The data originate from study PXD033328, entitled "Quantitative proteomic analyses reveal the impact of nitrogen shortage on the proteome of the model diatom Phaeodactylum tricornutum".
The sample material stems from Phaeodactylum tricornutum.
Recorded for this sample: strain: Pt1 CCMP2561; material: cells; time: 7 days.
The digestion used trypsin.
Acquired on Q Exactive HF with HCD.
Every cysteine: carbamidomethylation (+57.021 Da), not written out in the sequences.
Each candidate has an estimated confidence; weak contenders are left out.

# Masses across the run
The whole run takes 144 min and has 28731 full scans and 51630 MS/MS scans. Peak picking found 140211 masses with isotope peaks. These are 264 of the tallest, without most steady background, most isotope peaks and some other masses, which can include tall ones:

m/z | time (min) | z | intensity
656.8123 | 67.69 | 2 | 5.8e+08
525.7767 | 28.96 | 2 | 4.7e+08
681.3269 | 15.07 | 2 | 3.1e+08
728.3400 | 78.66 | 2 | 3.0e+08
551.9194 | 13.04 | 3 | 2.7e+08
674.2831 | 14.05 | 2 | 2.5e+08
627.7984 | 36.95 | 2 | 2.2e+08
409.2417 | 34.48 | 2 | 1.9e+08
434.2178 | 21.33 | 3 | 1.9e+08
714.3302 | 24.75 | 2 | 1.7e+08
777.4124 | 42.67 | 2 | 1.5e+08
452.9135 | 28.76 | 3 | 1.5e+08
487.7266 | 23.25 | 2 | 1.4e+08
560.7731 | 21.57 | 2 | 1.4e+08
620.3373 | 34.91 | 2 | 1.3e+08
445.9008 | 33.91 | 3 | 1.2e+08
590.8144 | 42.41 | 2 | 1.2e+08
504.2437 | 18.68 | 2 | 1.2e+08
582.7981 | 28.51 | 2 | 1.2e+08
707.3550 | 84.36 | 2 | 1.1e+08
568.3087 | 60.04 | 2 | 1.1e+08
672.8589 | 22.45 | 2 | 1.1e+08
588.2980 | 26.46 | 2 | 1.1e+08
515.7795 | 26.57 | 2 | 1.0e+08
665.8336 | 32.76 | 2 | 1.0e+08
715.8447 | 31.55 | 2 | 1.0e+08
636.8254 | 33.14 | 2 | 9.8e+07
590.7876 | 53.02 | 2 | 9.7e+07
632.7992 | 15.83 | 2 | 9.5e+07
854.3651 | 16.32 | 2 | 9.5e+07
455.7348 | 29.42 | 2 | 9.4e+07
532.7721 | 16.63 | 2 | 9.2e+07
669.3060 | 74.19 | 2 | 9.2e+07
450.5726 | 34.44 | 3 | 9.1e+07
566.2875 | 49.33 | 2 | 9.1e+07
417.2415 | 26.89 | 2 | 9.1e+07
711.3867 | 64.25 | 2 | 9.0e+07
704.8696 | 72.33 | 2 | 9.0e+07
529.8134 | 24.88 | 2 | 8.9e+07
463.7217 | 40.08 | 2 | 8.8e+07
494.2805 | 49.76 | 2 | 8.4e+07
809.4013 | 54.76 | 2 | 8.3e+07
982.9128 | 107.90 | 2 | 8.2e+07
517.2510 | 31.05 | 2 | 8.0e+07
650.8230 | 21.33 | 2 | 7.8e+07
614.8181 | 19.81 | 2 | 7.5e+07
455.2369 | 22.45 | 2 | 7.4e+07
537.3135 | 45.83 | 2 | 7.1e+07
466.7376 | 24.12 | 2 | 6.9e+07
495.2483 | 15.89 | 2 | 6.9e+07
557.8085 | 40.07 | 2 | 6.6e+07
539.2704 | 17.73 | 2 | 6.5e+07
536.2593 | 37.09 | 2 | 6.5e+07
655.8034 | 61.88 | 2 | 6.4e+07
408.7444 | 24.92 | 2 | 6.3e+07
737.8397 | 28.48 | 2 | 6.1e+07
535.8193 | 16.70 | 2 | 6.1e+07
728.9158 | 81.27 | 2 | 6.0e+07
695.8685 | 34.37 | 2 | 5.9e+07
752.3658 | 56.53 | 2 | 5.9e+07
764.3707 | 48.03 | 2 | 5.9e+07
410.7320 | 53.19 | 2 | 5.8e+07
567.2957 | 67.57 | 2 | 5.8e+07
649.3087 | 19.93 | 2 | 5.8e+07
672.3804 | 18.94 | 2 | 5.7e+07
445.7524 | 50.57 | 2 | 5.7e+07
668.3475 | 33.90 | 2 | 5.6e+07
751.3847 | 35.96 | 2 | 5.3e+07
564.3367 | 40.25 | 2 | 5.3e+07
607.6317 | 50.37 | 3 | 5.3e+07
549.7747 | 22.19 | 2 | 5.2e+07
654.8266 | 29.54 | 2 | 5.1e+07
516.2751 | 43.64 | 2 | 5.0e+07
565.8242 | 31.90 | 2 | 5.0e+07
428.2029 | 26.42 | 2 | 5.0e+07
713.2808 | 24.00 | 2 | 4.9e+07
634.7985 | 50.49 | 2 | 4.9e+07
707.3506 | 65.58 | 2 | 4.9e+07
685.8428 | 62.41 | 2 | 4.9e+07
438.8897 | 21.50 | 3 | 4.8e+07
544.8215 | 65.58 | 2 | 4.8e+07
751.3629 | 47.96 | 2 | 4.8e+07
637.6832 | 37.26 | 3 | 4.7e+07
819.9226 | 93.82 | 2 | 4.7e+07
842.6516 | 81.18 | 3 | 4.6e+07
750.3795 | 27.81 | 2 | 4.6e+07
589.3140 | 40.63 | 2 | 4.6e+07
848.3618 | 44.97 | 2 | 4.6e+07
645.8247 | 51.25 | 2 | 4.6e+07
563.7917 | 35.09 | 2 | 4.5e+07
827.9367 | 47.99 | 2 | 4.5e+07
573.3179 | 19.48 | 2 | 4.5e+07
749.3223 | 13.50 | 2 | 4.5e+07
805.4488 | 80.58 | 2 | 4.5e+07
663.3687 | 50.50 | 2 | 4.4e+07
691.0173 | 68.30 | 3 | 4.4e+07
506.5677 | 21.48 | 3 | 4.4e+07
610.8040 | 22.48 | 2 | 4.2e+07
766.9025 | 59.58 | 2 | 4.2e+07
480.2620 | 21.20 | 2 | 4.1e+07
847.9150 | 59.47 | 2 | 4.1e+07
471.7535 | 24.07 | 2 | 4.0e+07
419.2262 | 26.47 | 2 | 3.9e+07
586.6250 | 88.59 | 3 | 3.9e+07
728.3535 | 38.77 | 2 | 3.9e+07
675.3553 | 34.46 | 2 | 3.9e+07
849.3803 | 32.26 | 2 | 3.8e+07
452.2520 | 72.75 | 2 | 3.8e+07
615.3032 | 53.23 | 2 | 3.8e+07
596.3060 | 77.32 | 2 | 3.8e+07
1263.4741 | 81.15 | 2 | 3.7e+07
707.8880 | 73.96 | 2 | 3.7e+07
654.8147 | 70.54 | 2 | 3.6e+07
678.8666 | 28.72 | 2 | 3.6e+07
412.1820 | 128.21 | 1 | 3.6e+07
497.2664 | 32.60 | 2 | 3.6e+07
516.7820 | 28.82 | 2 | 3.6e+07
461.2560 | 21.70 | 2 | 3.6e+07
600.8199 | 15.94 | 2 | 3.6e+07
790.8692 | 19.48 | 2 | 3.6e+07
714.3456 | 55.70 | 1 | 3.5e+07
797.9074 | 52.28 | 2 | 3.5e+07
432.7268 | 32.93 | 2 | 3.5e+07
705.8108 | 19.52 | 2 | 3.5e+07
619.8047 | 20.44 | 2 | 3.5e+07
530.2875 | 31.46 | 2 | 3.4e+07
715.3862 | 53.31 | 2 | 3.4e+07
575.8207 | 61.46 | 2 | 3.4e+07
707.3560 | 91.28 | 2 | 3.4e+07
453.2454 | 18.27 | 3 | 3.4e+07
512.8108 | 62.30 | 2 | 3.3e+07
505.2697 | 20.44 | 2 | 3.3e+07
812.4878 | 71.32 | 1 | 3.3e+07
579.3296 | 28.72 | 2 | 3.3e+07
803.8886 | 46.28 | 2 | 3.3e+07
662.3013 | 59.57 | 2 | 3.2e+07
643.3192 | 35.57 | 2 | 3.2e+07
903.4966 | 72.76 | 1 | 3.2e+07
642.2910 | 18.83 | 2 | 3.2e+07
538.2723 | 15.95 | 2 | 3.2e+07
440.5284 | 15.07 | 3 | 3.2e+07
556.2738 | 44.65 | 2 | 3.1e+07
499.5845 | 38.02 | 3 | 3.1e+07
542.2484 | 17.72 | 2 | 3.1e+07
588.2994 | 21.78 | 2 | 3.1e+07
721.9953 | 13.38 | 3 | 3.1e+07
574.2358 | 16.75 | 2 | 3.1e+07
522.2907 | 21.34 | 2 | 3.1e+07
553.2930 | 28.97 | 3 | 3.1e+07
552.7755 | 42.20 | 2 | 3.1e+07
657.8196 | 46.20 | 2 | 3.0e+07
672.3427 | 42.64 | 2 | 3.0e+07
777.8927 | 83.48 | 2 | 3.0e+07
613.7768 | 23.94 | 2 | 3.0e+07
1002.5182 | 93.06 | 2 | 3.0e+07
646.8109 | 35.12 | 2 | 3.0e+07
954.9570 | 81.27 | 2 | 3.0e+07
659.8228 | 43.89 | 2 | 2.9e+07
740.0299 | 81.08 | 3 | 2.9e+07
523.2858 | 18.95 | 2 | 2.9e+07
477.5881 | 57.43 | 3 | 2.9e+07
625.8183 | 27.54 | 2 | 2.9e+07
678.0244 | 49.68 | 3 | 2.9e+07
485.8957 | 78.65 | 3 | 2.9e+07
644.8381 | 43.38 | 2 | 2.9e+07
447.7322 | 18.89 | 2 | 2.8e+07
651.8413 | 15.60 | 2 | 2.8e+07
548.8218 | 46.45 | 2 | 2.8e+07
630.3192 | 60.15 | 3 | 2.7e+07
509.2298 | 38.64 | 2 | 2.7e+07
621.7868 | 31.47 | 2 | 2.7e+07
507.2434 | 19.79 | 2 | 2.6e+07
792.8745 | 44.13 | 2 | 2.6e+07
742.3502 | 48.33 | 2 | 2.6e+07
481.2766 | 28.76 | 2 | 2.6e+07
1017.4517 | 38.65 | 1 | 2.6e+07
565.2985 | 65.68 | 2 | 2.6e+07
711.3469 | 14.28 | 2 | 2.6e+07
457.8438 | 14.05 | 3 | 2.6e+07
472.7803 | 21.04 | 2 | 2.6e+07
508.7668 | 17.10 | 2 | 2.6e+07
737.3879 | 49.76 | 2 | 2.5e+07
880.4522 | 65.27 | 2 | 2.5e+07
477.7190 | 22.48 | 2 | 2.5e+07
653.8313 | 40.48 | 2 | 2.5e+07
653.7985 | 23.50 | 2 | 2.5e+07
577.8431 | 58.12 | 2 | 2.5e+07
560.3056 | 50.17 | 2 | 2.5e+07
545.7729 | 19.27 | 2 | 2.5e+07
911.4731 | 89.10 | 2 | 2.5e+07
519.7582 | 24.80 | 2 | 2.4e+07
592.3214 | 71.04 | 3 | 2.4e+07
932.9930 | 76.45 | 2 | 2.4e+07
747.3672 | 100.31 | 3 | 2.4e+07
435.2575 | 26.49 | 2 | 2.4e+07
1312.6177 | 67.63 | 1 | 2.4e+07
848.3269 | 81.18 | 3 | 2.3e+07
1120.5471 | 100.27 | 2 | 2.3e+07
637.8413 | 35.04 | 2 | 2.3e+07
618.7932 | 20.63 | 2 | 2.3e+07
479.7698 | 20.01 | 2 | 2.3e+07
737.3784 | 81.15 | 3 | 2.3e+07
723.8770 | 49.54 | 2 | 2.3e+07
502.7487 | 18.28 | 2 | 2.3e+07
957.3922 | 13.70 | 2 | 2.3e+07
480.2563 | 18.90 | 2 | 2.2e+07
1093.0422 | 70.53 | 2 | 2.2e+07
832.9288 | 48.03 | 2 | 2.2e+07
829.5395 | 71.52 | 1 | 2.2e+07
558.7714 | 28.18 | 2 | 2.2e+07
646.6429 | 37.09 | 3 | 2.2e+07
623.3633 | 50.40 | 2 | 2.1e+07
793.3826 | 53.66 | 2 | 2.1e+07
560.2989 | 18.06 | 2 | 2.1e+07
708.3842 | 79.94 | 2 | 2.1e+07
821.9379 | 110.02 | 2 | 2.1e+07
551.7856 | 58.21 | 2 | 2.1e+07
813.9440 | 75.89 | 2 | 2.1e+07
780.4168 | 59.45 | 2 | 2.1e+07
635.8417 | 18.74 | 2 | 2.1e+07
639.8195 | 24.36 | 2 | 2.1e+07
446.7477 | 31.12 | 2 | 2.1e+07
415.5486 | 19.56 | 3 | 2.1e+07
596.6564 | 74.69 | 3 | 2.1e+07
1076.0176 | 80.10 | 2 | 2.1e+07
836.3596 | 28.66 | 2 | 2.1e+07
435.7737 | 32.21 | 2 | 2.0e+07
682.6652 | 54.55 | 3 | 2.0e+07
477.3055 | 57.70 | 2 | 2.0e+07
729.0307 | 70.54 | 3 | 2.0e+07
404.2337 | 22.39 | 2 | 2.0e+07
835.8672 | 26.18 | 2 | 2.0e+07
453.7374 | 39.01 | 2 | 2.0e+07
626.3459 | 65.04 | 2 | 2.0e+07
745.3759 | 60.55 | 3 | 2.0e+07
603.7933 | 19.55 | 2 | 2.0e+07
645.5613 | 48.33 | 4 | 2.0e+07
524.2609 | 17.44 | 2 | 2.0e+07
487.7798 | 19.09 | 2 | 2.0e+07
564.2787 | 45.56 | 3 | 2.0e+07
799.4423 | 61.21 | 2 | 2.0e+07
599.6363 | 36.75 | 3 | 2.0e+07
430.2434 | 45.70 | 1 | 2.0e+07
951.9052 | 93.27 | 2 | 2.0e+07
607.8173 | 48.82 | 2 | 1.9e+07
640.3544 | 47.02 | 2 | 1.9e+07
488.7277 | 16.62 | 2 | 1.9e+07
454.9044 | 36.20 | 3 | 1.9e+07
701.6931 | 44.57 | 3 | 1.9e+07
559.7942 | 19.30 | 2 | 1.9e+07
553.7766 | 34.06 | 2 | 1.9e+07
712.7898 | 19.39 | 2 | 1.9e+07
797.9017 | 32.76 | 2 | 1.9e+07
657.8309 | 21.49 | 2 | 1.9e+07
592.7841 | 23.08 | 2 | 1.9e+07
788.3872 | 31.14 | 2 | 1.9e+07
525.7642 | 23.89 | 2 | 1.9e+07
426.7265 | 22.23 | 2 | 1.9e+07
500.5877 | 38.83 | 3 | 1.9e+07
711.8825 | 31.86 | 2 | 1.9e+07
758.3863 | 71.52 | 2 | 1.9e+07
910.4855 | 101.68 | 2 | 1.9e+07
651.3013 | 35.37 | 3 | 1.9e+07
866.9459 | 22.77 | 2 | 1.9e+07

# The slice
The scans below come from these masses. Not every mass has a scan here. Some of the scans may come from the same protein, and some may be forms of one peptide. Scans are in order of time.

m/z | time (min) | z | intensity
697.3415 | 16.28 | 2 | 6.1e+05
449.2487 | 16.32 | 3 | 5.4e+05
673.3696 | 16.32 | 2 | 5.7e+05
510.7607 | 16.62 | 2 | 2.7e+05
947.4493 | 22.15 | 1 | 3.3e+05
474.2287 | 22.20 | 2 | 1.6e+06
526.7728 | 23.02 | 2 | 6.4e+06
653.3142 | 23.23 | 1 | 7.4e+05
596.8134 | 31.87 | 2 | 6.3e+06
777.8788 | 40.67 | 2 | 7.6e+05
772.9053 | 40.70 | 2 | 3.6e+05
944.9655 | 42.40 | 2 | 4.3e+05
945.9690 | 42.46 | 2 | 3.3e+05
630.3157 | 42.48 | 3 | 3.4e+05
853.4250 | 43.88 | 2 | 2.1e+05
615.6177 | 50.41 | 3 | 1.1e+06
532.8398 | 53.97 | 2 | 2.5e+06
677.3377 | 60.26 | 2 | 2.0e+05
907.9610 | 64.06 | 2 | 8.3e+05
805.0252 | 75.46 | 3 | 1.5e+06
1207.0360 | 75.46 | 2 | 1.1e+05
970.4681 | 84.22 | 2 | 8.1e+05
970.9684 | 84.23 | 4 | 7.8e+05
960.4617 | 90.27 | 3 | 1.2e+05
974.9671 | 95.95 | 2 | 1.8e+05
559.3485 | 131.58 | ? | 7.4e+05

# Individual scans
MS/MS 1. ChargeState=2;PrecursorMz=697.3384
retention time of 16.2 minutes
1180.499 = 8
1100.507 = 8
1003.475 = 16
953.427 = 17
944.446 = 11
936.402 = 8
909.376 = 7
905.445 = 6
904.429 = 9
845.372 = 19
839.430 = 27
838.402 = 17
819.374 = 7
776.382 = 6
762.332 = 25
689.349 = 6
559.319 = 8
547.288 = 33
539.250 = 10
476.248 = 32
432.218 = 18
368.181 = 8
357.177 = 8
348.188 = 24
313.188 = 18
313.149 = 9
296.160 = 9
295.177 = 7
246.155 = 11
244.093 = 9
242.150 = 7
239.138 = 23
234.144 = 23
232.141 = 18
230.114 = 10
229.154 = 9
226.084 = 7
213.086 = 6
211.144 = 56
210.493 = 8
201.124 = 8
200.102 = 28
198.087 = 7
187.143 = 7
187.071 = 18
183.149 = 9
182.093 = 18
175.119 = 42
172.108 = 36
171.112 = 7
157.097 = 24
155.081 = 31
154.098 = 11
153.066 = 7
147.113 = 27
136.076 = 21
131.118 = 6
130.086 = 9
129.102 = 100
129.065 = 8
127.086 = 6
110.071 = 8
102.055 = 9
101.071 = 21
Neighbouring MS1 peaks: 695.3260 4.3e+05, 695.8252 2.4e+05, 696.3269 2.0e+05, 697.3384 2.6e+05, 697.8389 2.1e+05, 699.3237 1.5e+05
Identified fragments: y1 (147.113); y2 (234.144); y3 (348.188); y5 (476.248); y6 (547.288); y8 (838.402); y9 (953.427); b2 (200.102); b3 (313.188); y1-H2O (129.102); y1-NH3 (130.086); y9-NH3 (936.402); b2-H2O (182.093); b3-H2O (295.177); b3-NH3 (296.160); b5-NH3 (539.250); a1 (101.071); a2 (172.108); int. LQD (357.177); imm. Y (136.076)
Peptide call: QALQDYQAGANSK
Estimated probability: 99%

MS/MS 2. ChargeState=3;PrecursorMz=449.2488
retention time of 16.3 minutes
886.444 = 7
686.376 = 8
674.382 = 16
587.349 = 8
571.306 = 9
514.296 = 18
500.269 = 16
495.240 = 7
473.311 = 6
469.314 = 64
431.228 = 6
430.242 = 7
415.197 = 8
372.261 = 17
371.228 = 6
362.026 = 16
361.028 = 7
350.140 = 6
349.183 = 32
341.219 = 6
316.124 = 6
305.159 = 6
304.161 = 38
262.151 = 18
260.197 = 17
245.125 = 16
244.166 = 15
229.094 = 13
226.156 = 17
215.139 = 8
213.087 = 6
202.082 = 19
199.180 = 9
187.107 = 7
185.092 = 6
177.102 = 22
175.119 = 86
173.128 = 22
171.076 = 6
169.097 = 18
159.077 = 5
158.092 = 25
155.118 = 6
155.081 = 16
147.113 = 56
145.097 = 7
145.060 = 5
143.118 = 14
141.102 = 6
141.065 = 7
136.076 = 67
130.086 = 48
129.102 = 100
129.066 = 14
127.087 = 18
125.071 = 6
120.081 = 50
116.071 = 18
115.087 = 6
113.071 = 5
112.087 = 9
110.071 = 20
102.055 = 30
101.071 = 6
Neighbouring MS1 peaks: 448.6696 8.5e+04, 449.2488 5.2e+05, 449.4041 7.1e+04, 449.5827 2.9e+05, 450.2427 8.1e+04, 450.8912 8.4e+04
Identified fragments: y1 (147.113); y2 (260.197); y4 (473.311); y5 (587.349); y6 (674.382); b3 (371.228); b4 (500.269); b5 (571.306); y1-H2O (129.102); y1-NH3 (130.086); imm. E (102.055)
Peptide call: KIEEATSNNVLK
Estimated probability: 99%

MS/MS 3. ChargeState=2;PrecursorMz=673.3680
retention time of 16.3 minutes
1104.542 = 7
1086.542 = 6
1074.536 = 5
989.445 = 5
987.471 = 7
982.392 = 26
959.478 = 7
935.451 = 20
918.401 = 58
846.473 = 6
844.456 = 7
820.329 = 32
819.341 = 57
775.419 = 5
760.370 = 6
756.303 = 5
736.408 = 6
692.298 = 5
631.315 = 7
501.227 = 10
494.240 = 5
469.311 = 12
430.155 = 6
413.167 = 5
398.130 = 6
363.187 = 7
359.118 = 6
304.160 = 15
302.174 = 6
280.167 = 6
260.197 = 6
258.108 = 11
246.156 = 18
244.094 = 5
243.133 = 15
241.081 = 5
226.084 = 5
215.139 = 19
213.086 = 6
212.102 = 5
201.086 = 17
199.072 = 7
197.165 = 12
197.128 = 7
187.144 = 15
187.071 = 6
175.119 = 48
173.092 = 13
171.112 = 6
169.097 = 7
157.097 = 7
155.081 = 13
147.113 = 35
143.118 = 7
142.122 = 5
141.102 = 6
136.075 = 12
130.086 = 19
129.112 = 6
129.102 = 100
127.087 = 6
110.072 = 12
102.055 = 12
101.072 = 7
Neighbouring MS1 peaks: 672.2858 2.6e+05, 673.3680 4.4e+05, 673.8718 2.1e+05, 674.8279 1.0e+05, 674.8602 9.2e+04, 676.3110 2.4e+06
Identified fragments: y1 (147.113); y2 (260.197); y7 (775.419); y8 (846.473); y10 (1104.542); b9 (987.471); b9++ (494.240); b10 (1086.542); y1-H2O (129.102); y1-NH3 (130.086); a9 (959.478); imm. E (102.055)
Peptide call: KIEEATSNNVLK
Estimated probability: 90%

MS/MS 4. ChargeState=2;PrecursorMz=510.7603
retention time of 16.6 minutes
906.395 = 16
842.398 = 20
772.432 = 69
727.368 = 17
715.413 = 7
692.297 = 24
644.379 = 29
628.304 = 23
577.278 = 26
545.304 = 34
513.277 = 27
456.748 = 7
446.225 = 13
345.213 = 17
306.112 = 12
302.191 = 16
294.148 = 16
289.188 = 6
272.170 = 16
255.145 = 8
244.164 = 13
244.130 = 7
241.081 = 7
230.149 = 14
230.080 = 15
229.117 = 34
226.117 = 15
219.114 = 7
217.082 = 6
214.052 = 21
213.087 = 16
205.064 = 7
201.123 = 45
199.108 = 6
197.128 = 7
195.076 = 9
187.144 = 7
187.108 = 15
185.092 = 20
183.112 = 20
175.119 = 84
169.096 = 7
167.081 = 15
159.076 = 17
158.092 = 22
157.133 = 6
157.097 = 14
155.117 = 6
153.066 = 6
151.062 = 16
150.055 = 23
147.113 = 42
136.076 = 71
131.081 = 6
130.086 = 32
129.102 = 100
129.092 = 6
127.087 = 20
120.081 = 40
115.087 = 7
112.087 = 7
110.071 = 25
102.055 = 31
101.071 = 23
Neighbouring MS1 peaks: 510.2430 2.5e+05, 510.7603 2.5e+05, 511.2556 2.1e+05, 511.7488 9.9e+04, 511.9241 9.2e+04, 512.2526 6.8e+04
Identified fragments: y1 (175.119); y5 (545.304); y6 (644.379); y7 (715.413); y8 (772.432); b3 (306.112); y1-NH3 (158.092); b2-CH4SO (185.092); imm. E (102.055); imm. R-NH3 (112.087)
Peptide call: TM(ox)GAVGIAER
Estimated probability: 99%

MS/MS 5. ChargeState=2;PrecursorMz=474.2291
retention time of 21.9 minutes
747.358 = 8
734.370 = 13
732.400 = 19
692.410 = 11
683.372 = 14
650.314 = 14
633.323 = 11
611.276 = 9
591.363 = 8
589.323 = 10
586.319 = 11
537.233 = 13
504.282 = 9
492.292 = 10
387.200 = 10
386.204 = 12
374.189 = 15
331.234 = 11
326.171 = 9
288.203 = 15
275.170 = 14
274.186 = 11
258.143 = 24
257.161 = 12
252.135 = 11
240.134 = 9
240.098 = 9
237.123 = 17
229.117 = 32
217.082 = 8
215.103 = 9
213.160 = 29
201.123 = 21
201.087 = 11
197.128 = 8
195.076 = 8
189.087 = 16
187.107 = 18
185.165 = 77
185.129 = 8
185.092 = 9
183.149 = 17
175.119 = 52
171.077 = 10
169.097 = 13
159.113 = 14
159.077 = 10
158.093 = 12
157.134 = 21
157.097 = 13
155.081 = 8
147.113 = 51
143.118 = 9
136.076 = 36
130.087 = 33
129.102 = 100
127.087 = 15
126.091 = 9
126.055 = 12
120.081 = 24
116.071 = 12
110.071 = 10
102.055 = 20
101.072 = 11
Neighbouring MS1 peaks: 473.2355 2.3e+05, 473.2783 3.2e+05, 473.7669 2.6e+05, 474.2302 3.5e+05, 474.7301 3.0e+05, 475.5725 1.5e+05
Identified fragments: y1 (147.113); y2 (275.170); y4 (537.233); y5 (650.314); y6 (747.358); y6++ (374.189); b2 (201.087); y1-H2O (129.102); y1-NH3 (130.087); y2-H2O (257.161); y2-NH3 (258.143); y5-CH4SO (586.319); y6-CH4SO (683.372); imm. Q (101.072)
Peptide call: (ac)-ASPLDM(ox)QK
Estimated probability: 99%

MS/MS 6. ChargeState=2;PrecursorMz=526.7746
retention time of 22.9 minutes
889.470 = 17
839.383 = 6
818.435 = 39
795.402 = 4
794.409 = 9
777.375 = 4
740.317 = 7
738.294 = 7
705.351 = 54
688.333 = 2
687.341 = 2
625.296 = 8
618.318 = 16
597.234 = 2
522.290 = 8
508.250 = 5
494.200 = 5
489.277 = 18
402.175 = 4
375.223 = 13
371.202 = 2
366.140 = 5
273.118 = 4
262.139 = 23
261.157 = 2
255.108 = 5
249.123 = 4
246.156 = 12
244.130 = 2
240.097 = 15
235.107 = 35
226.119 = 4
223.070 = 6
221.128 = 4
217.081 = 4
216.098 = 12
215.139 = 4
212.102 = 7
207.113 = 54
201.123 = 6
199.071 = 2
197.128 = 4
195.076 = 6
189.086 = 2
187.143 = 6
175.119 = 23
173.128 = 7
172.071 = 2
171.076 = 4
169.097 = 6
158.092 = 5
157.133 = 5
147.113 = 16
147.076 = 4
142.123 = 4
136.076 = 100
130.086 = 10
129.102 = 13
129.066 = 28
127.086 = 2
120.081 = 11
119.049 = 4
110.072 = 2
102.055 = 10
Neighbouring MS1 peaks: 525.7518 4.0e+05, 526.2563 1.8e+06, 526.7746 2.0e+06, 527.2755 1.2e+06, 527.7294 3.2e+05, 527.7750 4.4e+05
Identified fragments: y1 (175.119); y4 (489.277); y5 (618.318); y6 (705.351); y7 (818.435); y8 (889.470); b2 (235.107); y1-NH3 (158.092); y3-NH3 (371.202); y6-H2O (687.341); a2 (207.113); int. LS-CO (173.128); int. SE-CO (189.086); int. SE-H2O (199.071); int. LS (201.123); int. TN (216.098); int. SE (217.081); imm. E (102.055); imm. Y (136.076)
Peptide call: YALSETNVR
Estimated probability: 99%

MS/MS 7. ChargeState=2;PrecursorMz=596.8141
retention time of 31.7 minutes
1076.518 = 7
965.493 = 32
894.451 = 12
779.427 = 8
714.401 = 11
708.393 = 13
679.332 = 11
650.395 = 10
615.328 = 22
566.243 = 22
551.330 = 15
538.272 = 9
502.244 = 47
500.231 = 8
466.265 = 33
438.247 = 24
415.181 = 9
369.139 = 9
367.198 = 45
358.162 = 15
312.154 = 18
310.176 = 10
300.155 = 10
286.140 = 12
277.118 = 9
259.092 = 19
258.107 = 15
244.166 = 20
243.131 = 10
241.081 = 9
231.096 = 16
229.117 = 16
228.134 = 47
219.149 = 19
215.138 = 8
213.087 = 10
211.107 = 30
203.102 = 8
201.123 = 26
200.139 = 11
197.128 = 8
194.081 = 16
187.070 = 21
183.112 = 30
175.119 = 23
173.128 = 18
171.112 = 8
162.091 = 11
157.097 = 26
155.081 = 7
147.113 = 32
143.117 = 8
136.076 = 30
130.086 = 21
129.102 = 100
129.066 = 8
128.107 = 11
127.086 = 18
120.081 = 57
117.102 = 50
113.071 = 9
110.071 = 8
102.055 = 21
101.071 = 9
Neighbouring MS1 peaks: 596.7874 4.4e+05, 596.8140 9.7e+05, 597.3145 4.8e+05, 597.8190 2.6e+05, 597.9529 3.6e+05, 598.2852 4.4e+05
Identified fragments: y1 (147.113); y2 (310.176); y3 (367.198); y4 (466.265); y6 (708.393); y8 (894.451); y9 (965.493); b2 (228.134); y1-H2O (129.102); y1-NH3 (130.086); y10-NH3 (1076.518); y10-H2O++ (538.272); b2-NH3 (211.107); a2 (200.139); int. AGE (258.107); int. EVG (286.140); int. GEI (300.155); imm. Q (101.071); imm. E (102.055); imm. Y (136.076)
Peptide call: VQAGEIEVGYK
Estimated probability: 99%

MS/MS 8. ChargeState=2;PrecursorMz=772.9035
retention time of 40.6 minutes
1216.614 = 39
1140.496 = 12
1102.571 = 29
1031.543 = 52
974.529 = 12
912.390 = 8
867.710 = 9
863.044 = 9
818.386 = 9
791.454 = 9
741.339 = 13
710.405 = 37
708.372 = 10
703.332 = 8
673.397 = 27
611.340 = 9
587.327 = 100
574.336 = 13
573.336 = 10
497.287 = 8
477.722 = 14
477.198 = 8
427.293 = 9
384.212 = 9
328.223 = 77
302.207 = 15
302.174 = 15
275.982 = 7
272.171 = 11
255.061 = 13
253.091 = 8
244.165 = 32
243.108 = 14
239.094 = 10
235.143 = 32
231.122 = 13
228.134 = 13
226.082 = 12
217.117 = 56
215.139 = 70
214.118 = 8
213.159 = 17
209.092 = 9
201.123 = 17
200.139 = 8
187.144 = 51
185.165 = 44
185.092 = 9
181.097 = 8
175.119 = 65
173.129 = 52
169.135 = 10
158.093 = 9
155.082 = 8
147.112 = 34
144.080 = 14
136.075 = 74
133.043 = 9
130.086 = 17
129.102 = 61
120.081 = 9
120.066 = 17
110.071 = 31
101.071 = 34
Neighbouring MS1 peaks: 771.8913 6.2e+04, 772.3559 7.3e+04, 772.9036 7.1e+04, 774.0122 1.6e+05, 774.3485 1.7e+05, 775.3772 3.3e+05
Identified fragments: y1 (175.119); y6 (673.397); y9 (974.529); y10 (1031.543); y11 (1102.571); y12 (1216.614); b2 (201.123); y1-NH3 (158.093); a2 (173.129); int. NAG (243.108); imm. Q (101.071)
Peptide call: TVQNAGSDVSNALIR
Estimated probability: 95%

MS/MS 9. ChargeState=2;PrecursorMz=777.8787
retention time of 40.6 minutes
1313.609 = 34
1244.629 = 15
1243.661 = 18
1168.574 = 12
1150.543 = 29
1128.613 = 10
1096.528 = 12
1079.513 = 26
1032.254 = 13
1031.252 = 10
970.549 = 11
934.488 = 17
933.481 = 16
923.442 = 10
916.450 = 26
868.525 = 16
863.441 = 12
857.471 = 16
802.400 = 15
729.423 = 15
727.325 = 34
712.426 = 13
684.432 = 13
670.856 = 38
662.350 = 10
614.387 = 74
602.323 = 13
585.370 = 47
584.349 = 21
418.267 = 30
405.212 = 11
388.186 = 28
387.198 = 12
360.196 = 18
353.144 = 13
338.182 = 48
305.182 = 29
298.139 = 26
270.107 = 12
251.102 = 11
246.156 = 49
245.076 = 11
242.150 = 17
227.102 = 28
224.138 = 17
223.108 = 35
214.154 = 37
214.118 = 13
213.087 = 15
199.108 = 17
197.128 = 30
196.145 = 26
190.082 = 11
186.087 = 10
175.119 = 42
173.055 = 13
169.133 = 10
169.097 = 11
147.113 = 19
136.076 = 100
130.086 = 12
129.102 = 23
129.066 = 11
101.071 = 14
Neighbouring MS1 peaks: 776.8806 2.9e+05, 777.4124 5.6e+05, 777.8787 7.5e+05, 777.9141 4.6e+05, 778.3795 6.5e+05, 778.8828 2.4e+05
Identified fragments: y1 (175.119); y3 (360.196); y5 (602.323); y7 (802.400); y8 (916.450); y9 (1079.513); y10 (1150.543); y11 (1313.609); b2 (242.150); b3 (405.212); b2-H2O (224.138); b3-H2O (387.198); b3-NH3 (388.186); a1 (101.071); a2 (214.154); imm. Y (136.076)
Peptide call: QLYAYNAEIEQGR
Estimated probability: 99%
Probable second peptide in the scan: VNPDGTIQDPVLGTK (2+), giving y1 (147.113); b2 (214.118); y3 (305.182); y4 (418.267); y6 (614.387); y8 (857.471); y9 (970.549)

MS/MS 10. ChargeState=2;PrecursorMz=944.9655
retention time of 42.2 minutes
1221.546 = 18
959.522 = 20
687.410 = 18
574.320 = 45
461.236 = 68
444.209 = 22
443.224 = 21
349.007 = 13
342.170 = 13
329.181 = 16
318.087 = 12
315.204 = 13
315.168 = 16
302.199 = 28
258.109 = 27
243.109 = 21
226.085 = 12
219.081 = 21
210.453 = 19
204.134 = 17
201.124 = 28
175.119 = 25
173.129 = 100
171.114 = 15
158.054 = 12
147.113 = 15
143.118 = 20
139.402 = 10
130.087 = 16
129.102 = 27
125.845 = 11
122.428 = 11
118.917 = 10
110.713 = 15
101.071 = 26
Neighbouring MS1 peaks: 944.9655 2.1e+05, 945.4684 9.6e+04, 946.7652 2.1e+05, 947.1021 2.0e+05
Identified fragments: y1 (147.113); y2 (204.134); y4 (461.236); y5 (574.320); y6 (687.410); y9 (959.522); b2 (201.124); b3 (329.181); b4 (443.224); y1-H2O (129.102); y1-NH3 (130.087); y3-H2O (315.168); y4-NH3 (444.209); a2 (173.129); int. QN (243.109); int. QE (258.109); imm. Q (101.071)
Peptide call: TVQNADSDVSNALIQEGK
Estimated probability: 99%

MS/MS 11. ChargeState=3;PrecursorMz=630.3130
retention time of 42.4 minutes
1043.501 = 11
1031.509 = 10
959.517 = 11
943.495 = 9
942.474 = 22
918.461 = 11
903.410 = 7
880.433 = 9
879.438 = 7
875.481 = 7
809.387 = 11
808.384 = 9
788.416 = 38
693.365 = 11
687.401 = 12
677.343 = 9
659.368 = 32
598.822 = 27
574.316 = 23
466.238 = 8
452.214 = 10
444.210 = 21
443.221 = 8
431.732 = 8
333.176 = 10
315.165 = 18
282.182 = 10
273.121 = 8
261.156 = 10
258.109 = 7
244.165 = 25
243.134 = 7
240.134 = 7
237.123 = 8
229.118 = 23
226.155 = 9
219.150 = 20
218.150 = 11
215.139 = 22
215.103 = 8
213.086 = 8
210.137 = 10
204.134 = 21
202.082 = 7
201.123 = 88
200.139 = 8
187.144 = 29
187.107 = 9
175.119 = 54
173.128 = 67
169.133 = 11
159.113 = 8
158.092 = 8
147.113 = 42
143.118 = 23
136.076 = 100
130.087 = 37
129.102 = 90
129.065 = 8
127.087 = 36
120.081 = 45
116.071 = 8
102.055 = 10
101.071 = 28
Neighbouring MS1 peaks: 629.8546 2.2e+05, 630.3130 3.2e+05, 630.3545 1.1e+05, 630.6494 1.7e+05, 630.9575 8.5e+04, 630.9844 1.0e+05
The same neutral mass as scan 10, at another charge and at about the same time. Recurring here: scan 10's b2, b4, y1, y2, y5, y6 and y9.
Identified fragments: y1 (147.113); y2 (204.134); y3 (333.176); y5 (574.316); y6 (687.401); y9 (959.517); b2 (201.123); b4 (443.221); y1-H2O (129.102); y1-NH3 (130.087); y2-NH3 (187.107); y3-H2O (315.165); y4-NH3 (444.210); a2 (173.128); int. SNA (273.121); imm. Q (101.071); imm. E (102.055)
Peptide call: TVQNADSDVSNALIQEGK
Estimated probability: 90%

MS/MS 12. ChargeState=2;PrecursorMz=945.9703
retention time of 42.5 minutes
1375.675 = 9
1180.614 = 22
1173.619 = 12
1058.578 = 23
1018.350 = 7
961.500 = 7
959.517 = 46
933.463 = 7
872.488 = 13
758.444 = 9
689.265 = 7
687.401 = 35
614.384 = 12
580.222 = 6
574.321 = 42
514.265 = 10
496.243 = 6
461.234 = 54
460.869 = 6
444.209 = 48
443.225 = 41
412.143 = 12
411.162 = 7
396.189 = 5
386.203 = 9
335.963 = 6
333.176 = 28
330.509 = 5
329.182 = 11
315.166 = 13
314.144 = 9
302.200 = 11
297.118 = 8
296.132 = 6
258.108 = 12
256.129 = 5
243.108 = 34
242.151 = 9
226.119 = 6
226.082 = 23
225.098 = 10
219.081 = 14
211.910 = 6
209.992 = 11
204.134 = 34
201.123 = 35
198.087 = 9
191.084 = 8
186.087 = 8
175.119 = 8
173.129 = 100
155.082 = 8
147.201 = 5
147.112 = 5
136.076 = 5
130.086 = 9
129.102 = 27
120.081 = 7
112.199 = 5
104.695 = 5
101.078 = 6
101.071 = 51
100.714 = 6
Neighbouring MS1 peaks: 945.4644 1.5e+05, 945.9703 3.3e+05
Identified fragments: y1 (147.112); y2 (204.134); y3 (333.176); y4 (461.234); y5 (574.321); y6 (687.401); y7 (758.444); y8 (872.488); y9 (959.517); y10 (1058.578); y11 (1173.619); y13 (1375.675); b2 (201.123); b3 (329.182); b4 (443.225); b5 (514.265); y1-H2O (129.102); y1-NH3 (130.086); y3-H2O (315.166); y4-NH3 (444.209); b5-H2O (496.243); a2 (173.129); int. NA (186.087); int. IQ (242.151); int. QN (243.108); int. QE (258.108); int. QNA (314.144); int. SNAL (386.203); imm. Q (101.071)
Peptide call: TVQNADSDVSNALIQEGK with an M+2 precursor
Estimated probability: 99%

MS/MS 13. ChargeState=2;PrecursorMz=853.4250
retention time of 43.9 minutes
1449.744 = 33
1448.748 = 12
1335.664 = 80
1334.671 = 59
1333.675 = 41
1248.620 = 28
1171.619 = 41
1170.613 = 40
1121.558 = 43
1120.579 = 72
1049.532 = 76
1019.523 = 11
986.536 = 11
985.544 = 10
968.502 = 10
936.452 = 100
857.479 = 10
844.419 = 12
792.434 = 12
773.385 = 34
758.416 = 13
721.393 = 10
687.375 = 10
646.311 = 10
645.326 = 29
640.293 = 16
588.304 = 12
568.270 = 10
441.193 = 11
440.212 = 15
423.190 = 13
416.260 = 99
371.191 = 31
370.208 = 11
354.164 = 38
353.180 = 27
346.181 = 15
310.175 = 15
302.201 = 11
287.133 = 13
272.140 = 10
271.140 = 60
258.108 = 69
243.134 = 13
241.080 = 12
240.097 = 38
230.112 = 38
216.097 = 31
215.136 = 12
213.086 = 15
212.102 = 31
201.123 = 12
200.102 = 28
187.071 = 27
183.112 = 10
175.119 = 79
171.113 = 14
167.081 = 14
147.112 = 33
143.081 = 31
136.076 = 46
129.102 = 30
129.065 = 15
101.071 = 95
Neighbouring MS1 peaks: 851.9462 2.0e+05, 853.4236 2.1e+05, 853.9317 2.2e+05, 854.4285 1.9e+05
Identified fragments: y1 (175.119); y4 (416.260); y6 (645.326); y7 (773.385); y8 (936.452); y9 (1049.532); y10 (1120.579); y11 (1248.620); y12 (1335.664); y13 (1448.748); b2 (258.108); b3 (371.191); b2-H2O (240.097); b2-NH3 (241.080); b3-H2O (353.180); b3-NH3 (354.164); b4-H2O (440.212); b4-NH3 (441.193); b5-H2O (568.270); b6-NH3 (640.293); a1 (101.071); a2 (230.112); prec-H2O++ (844.419); int. AV (171.113); int. LS-H2O (183.112); int. DA (187.071); int. QA (200.102); int. LS (201.123); int. EL-CO (215.136); int. SQ (216.097); int. EL (243.134); int. SQA (287.133); imm. Y (136.076)
Peptide call: QELSQALYQNDAAVR
Estimated probability: 99%
Probable second peptide in the scan: AAQVYGQQVAVIEGNR (2+), giving b2 (143.081); b3 (271.140); y3 (346.181); b4 (370.208); y5 (588.304); y6 (687.375); y7 (758.416); y8 (857.479); y9 (985.544); y11 (1170.613); y12 (1333.675)

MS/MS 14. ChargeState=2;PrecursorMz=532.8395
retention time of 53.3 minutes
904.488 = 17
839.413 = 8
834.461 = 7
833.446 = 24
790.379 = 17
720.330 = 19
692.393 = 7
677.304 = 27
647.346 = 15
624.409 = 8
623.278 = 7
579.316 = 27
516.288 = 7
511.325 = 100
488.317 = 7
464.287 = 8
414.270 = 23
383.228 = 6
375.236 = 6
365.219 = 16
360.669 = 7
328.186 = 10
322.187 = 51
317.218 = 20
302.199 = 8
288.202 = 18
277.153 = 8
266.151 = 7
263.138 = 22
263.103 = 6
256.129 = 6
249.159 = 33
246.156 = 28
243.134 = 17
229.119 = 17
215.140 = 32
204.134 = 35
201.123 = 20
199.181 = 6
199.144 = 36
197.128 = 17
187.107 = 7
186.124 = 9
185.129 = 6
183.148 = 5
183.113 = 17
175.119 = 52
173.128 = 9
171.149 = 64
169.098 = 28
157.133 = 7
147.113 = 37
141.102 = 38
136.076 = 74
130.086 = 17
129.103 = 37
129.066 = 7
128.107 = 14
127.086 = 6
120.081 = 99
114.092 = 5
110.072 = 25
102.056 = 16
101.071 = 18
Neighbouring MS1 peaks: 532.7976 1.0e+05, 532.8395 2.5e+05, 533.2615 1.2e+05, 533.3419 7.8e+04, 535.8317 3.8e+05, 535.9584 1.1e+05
Identified fragments: y1 (147.113); y3 (317.218); y4 (414.270); y5 (511.325); y6 (624.409); b2 (199.144); b3 (328.186); y1-H2O (129.103); y1-NH3 (130.086); a2 (171.149); int. PPA (266.151); int. PPAV (365.219); imm. E (102.056)
Peptide call: VVEIIPPAVK
Estimated probability: 99%

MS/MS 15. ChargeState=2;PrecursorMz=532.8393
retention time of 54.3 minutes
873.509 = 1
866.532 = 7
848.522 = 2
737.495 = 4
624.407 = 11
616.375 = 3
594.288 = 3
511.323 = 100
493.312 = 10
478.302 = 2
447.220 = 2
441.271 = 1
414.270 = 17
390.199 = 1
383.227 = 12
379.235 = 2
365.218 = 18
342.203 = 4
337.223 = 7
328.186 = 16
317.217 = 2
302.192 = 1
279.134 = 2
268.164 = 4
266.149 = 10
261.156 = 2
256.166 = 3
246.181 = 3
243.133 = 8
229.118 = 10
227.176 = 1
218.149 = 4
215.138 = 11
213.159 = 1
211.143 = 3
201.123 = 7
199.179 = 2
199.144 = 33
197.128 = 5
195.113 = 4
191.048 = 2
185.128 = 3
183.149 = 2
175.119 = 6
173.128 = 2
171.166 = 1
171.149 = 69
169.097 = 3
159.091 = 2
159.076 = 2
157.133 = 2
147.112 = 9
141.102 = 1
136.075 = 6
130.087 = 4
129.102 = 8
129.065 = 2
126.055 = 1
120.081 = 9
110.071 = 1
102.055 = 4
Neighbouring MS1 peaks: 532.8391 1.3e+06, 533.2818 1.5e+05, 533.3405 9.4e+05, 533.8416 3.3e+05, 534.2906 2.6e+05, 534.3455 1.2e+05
The same precursor as scan 14. Recurring here: that scan's b2, b3, y1, y3, y4, y5 and y6.
Identified fragments: y1 (147.112); y2 (246.181); y3 (317.217); y4 (414.270); y5 (511.323); y5++ (256.166); y6 (624.407); y7 (737.495); y8 (866.532); b2 (199.144); b3 (328.186); b4 (441.271); y1-H2O (129.102); y1-NH3 (130.087); y8-H2O (848.522); a2 (171.149); int. PA-CO (141.102); int. PA (169.097); int. IP-CO (183.149); int. PP (195.113); int. II-CO (199.179); int. VE-CO (201.123); int. IP (211.143); int. EI-CO (215.138); int. II (227.176); int. VE (229.118); int. EI (243.133); int. PPA (266.149); int. PAV (268.164); int. VEI (342.203); int. PPAV (365.218); int. IPPA (379.235); imm. E (102.055)
Peptide call: VVEIIPPAVK
Estimated probability: 99%

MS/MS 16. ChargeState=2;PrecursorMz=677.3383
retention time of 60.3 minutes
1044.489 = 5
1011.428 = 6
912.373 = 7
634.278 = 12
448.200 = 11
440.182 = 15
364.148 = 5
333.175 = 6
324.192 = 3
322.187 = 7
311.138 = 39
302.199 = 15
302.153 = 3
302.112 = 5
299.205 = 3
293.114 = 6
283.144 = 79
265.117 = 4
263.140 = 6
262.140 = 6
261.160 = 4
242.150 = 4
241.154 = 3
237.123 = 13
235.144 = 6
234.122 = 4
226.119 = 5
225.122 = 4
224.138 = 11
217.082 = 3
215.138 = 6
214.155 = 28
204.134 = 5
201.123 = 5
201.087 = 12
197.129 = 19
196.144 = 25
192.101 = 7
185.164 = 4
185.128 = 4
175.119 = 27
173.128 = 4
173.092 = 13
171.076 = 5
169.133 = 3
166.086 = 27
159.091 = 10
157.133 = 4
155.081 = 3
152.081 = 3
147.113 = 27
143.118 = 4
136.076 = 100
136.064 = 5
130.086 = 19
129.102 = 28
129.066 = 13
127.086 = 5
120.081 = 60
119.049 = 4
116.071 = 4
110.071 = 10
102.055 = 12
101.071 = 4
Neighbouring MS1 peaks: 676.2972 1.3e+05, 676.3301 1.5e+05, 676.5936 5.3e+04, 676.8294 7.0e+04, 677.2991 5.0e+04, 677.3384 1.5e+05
Identified fragments: y1 (147.113); y2 (262.140); y3 (333.175); y4 (448.200); y5 (634.278); y7 (912.373); y8 (1011.428); b2 (242.150); y1-H2O (129.102); y1-NH3 (130.086); b2-H2O (224.138); b2-NH3 (225.122); b3-NH3 (324.192); a1 (101.071); a2 (214.155); imm. Y (136.076); imm. W (159.091)
Peptide call: QIVVYDWDADK with an M+2 precursor
Estimated probability: 90%

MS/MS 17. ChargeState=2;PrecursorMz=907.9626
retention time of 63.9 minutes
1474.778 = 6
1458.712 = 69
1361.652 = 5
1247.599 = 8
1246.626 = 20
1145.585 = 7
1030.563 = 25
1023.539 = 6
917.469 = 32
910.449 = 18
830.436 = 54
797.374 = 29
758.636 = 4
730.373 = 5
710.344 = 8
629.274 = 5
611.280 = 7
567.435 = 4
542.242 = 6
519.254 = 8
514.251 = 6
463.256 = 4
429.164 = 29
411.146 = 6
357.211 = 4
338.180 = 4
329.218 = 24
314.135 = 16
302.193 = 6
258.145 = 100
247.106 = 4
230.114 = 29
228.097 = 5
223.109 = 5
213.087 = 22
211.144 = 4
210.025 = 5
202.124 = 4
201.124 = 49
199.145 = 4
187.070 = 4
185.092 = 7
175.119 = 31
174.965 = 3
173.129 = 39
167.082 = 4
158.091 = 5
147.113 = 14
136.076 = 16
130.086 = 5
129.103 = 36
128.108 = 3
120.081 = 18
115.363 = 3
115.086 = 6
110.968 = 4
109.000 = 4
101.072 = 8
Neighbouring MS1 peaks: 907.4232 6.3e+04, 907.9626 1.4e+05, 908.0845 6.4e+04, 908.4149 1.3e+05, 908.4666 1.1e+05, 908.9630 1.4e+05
Identified fragments: y1 (175.119); y5 (519.254); y8 (830.436); y9 (917.469); y10 (1030.563); y11 (1145.585); y12 (1246.626); y13 (1361.652); y14 (1458.712); b2 (201.124); b3 (258.145); b4 (357.211); y1-NH3 (158.091); a2 (173.129); a4 (329.218); int. SP-H2O (167.082); int. SP (185.092); int. AD (187.070); int. PD (213.087); int. SAA (230.114); int. PDT (314.135); int. PDTD (429.164); int. PDTDLS (629.274)
Peptide call: SLGVPDTDLSPTISAADR
Estimated probability: 99%

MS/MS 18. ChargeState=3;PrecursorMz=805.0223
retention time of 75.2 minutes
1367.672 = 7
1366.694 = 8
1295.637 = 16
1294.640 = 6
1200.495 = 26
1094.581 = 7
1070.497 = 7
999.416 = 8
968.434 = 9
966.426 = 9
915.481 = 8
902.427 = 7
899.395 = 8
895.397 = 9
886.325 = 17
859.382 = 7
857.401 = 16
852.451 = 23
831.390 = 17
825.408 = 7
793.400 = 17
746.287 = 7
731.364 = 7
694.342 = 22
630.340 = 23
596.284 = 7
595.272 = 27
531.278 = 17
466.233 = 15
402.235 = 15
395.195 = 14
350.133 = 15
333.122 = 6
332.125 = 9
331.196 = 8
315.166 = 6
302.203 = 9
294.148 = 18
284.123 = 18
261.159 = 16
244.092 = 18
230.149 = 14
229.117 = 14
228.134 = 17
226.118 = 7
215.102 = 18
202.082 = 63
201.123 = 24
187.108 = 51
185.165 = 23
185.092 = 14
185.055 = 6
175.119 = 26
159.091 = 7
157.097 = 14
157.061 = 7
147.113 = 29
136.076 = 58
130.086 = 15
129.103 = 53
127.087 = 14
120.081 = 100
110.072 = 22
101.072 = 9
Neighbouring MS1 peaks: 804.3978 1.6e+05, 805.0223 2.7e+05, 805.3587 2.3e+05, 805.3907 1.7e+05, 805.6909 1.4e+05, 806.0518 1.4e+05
Identified fragments: y1 (147.113); y2 (294.148); y3 (395.195); y4 (466.233); y5 (595.272); y6 (694.342); y7 (857.401); b2 (202.082); b3 (315.166); b9 (899.395); b12 (1200.495); y1-H2O (129.103); y1-NH3 (130.086); y2-CH4SO (230.149); y3-CH4SO (331.196); y4-CH4SO (402.235); y5-CH4SO (531.278); y6-CH4SO (630.340); y8-NH3 (968.434); b2-NH3 (185.055); int. DL-CO (201.123); int. NL (228.134); int. DL (229.117); int. DQ (244.092); imm. Q (101.072); imm. H (110.072); imm. F (120.081); imm. Y (136.076)
Peptide call: SNLGGAHDFGEDLDQYVEATM(ox)K
Estimated probability: 99%

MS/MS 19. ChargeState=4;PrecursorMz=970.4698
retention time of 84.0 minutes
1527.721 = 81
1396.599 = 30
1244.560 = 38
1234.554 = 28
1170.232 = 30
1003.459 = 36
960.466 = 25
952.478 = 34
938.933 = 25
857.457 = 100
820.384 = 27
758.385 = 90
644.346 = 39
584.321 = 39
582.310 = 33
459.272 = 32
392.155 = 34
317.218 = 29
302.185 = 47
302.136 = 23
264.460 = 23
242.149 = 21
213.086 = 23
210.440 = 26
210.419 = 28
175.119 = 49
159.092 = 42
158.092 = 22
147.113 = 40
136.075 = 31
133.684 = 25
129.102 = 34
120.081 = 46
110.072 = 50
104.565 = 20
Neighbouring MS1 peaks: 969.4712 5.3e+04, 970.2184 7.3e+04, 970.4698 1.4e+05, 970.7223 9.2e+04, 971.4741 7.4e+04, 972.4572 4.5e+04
Identified fragments: y1 (175.119); y4 (459.272); y6 (644.346); y7 (758.385); y8 (857.457); y14 (1527.721); y25+++ (960.466); b3 (302.136); y1-NH3 (158.092); y17-H2O++ (938.933); y18-NH3++ (1003.459); int. PD (213.086); imm. H (110.072); imm. W (159.092)
Peptide call: VSDAGAVQDREDLLTWVQTEHPDCNALVNNAGVQR with an M+1 precursor
Estimated probability: 50%
Other contenders: VSDAGAVQ(deam)DREDLLTWVQTEHPDCNALVNNAGVQR 5%

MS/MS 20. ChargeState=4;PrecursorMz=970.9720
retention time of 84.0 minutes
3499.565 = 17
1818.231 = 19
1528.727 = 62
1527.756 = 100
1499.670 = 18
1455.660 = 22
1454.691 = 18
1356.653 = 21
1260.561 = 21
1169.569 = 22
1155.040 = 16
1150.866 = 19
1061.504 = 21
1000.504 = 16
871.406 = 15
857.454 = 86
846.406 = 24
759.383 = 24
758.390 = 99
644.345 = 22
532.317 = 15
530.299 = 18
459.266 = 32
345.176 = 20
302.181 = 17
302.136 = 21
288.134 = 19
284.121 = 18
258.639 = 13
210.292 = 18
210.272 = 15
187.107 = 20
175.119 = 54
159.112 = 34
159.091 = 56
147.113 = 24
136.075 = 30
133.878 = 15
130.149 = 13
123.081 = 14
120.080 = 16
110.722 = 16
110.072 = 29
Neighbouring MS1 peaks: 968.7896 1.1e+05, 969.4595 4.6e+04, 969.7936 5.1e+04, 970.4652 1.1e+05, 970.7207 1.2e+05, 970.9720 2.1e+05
Identified fragments: y1 (175.119); y4 (459.266); y5 (530.299); y6 (644.345); y7 (758.390); y8 (857.454); y14 (1527.756); y19++ (1061.504); b2 (187.107); b3 (302.136); b13 (1356.653); b26++ (1454.691); b3-H2O (284.121); a2 (159.112); int. TW (288.134); imm. H (110.072); imm. W (159.091)
Peptide call: VSDAGAVQDREDLLTWVQTEHPDCNALVNNAGVQR with an M+3 precursor
Estimated probability: 85%

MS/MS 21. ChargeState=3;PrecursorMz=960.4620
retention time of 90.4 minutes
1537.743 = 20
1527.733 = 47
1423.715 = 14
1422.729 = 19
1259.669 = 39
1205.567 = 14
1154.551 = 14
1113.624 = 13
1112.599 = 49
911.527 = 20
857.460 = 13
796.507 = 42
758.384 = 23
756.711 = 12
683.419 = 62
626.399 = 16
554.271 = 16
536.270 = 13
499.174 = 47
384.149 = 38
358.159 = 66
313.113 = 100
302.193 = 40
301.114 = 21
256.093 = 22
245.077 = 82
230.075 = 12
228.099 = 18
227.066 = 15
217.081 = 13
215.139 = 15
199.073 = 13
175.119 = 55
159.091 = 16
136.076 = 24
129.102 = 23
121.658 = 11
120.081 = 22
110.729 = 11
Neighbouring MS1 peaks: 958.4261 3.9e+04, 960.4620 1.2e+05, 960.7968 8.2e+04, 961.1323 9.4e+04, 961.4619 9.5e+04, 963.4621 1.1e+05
Identified fragments: y1 (175.119); y8 (857.460); y14 (1527.733); y20++ (1154.551); b2 (245.077); b3 (358.159); b2-H2O (227.066); a2 (217.081); imm. W (159.091)
Peptide call: EDLLTWVQTEHPDCNALVNNAGVQR
Estimated probability: 90%

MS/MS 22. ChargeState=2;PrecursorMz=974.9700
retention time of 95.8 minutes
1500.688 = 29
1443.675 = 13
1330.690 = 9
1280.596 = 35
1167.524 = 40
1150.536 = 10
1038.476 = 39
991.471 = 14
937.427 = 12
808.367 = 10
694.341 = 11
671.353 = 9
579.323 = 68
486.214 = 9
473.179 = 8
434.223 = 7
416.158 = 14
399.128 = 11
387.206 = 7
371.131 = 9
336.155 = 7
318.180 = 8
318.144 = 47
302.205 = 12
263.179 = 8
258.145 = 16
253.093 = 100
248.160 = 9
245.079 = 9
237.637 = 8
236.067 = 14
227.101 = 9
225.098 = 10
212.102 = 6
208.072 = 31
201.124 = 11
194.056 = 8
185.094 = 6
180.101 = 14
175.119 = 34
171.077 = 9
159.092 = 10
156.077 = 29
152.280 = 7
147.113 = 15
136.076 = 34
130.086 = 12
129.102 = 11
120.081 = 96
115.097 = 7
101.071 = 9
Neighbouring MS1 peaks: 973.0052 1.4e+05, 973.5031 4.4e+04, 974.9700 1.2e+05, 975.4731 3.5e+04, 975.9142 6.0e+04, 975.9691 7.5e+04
Identified fragments: y1 (175.119); y5 (579.323); y6 (694.341); y9 (937.427); y10 (1038.476); y11 (1167.524); y12 (1280.596); y13 (1443.675); y14 (1500.688); b3 (336.155); b2-H2O (171.077); b3-H2O (318.144); int. FLG (318.180); imm. F (120.081); imm. Y (136.076)
Peptide call: STFLGYLETGGEDGLYAR
Estimated probability: 99%

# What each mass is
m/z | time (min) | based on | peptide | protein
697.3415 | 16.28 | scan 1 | QALQDYQAGANSK | Pre-mRNA-processing factor 19 (A0A8J9S4K9)
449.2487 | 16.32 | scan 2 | KIEEATSNNVLK | Pre-mRNA-processing factor 19 (A0A8J9S4K9)
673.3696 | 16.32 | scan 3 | KIEEATSNNVLK | Pre-mRNA-processing factor 19 (A0A8J9S4K9)
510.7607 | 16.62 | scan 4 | TM(ox)GAVGIAER | FAD-binding domain-containing protein (A0A8J9SBA2)
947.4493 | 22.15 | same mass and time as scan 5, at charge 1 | (ac)-ASPLDM(ox)QK | Ketoreductase domain-containing protein (B5Y3J1)
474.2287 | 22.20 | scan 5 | (ac)-ASPLDM(ox)QK | Ketoreductase domain-containing protein (B5Y3J1)
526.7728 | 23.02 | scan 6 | YALSETNVR | Ketoreductase domain-containing protein (B5Y3J1)
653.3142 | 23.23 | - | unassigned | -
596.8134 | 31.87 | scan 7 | VQAGEIEVGYK | Ketoreductase domain-containing protein (B5Y3J1)
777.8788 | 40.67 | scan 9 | QLYAYNAEIEQGR | FAD-binding domain-containing protein (A0A8J9SBA2)
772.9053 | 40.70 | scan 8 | TVQNAGSDVSNALIR | a variant or close relative of FAD-binding domain-containing protein (A0A8J9SBA2)
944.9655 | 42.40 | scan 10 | TVQNADSDVSNALIQEGK | FAD-binding domain-containing protein (A0A8J9SBA2)
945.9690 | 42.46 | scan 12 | TVQNADSDVSNALIQEGK with an M+2 precursor | FAD-binding domain-containing protein (A0A8J9SBA2)
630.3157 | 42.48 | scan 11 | TVQNADSDVSNALIQEGK | FAD-binding domain-containing protein (A0A8J9SBA2)
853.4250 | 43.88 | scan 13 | QELSQALYQNDAAVR | Pre-mRNA-processing factor 19 (A0A8J9S4K9)
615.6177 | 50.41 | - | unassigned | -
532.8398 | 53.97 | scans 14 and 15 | VVEIIPPAVK | Ketoreductase domain-containing protein (B5Y3J1)
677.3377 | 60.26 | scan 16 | QIVVYDWDADK with an M+2 precursor | Pre-mRNA-processing factor 19 (A0A8J9S4K9)
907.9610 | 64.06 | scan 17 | SLGVPDTDLSPTISAADR | FAD-binding domain-containing protein (A0A8J9SBA2)
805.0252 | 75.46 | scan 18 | SNLGGAHDFGEDLDQYVEATM(ox)K | Ketoreductase domain-containing protein (B5Y3J1)
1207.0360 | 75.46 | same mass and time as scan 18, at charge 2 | SNLGGAHDFGEDLDQYVEATM(ox)K | Ketoreductase domain-containing protein (B5Y3J1)
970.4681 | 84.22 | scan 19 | VSDAGAVQDREDLLTWVQTEHPDCNALVNNAGVQR with an M+1 precursor (uncertain) | Ketoreductase domain-containing protein (B5Y3J1), if the peptide is right
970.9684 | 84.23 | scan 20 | VSDAGAVQDREDLLTWVQTEHPDCNALVNNAGVQR with an M+3 precursor | Ketoreductase domain-containing protein (B5Y3J1)
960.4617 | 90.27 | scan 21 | EDLLTWVQTEHPDCNALVNNAGVQR | Ketoreductase domain-containing protein (B5Y3J1)
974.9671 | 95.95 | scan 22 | STFLGYLETGGEDGLYAR | FAD-binding domain-containing protein (A0A8J9SBA2)
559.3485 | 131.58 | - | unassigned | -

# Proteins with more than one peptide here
- Scans 1, 2, 3, 13 and 16: 4 peptides of Pre-mRNA-processing factor 19 (PTTT1_LOCUS17668, A0A8J9S4K9). These scans cover residues 112-126, 140-152, 168-179 and 269-279 of its 548 residues.
- Scans 4, 8, 9, 10, 11, 12, 17 and 22: 6 peptides of FAD-binding domain-containing protein (PTTT1_LOCUS28407, A0A8J9SBA2) or of its close relatives.
- Scans 5, 6, 7, 14, 15, 18, 20 and 21: 7 peptides of Ketoreductase domain-containing protein (PHATR_46707, B5Y3J1). These scans cover residues 2-9, 62-96, 176-216 and 218-228 of its 260 residues. Scan 19 may belong here too.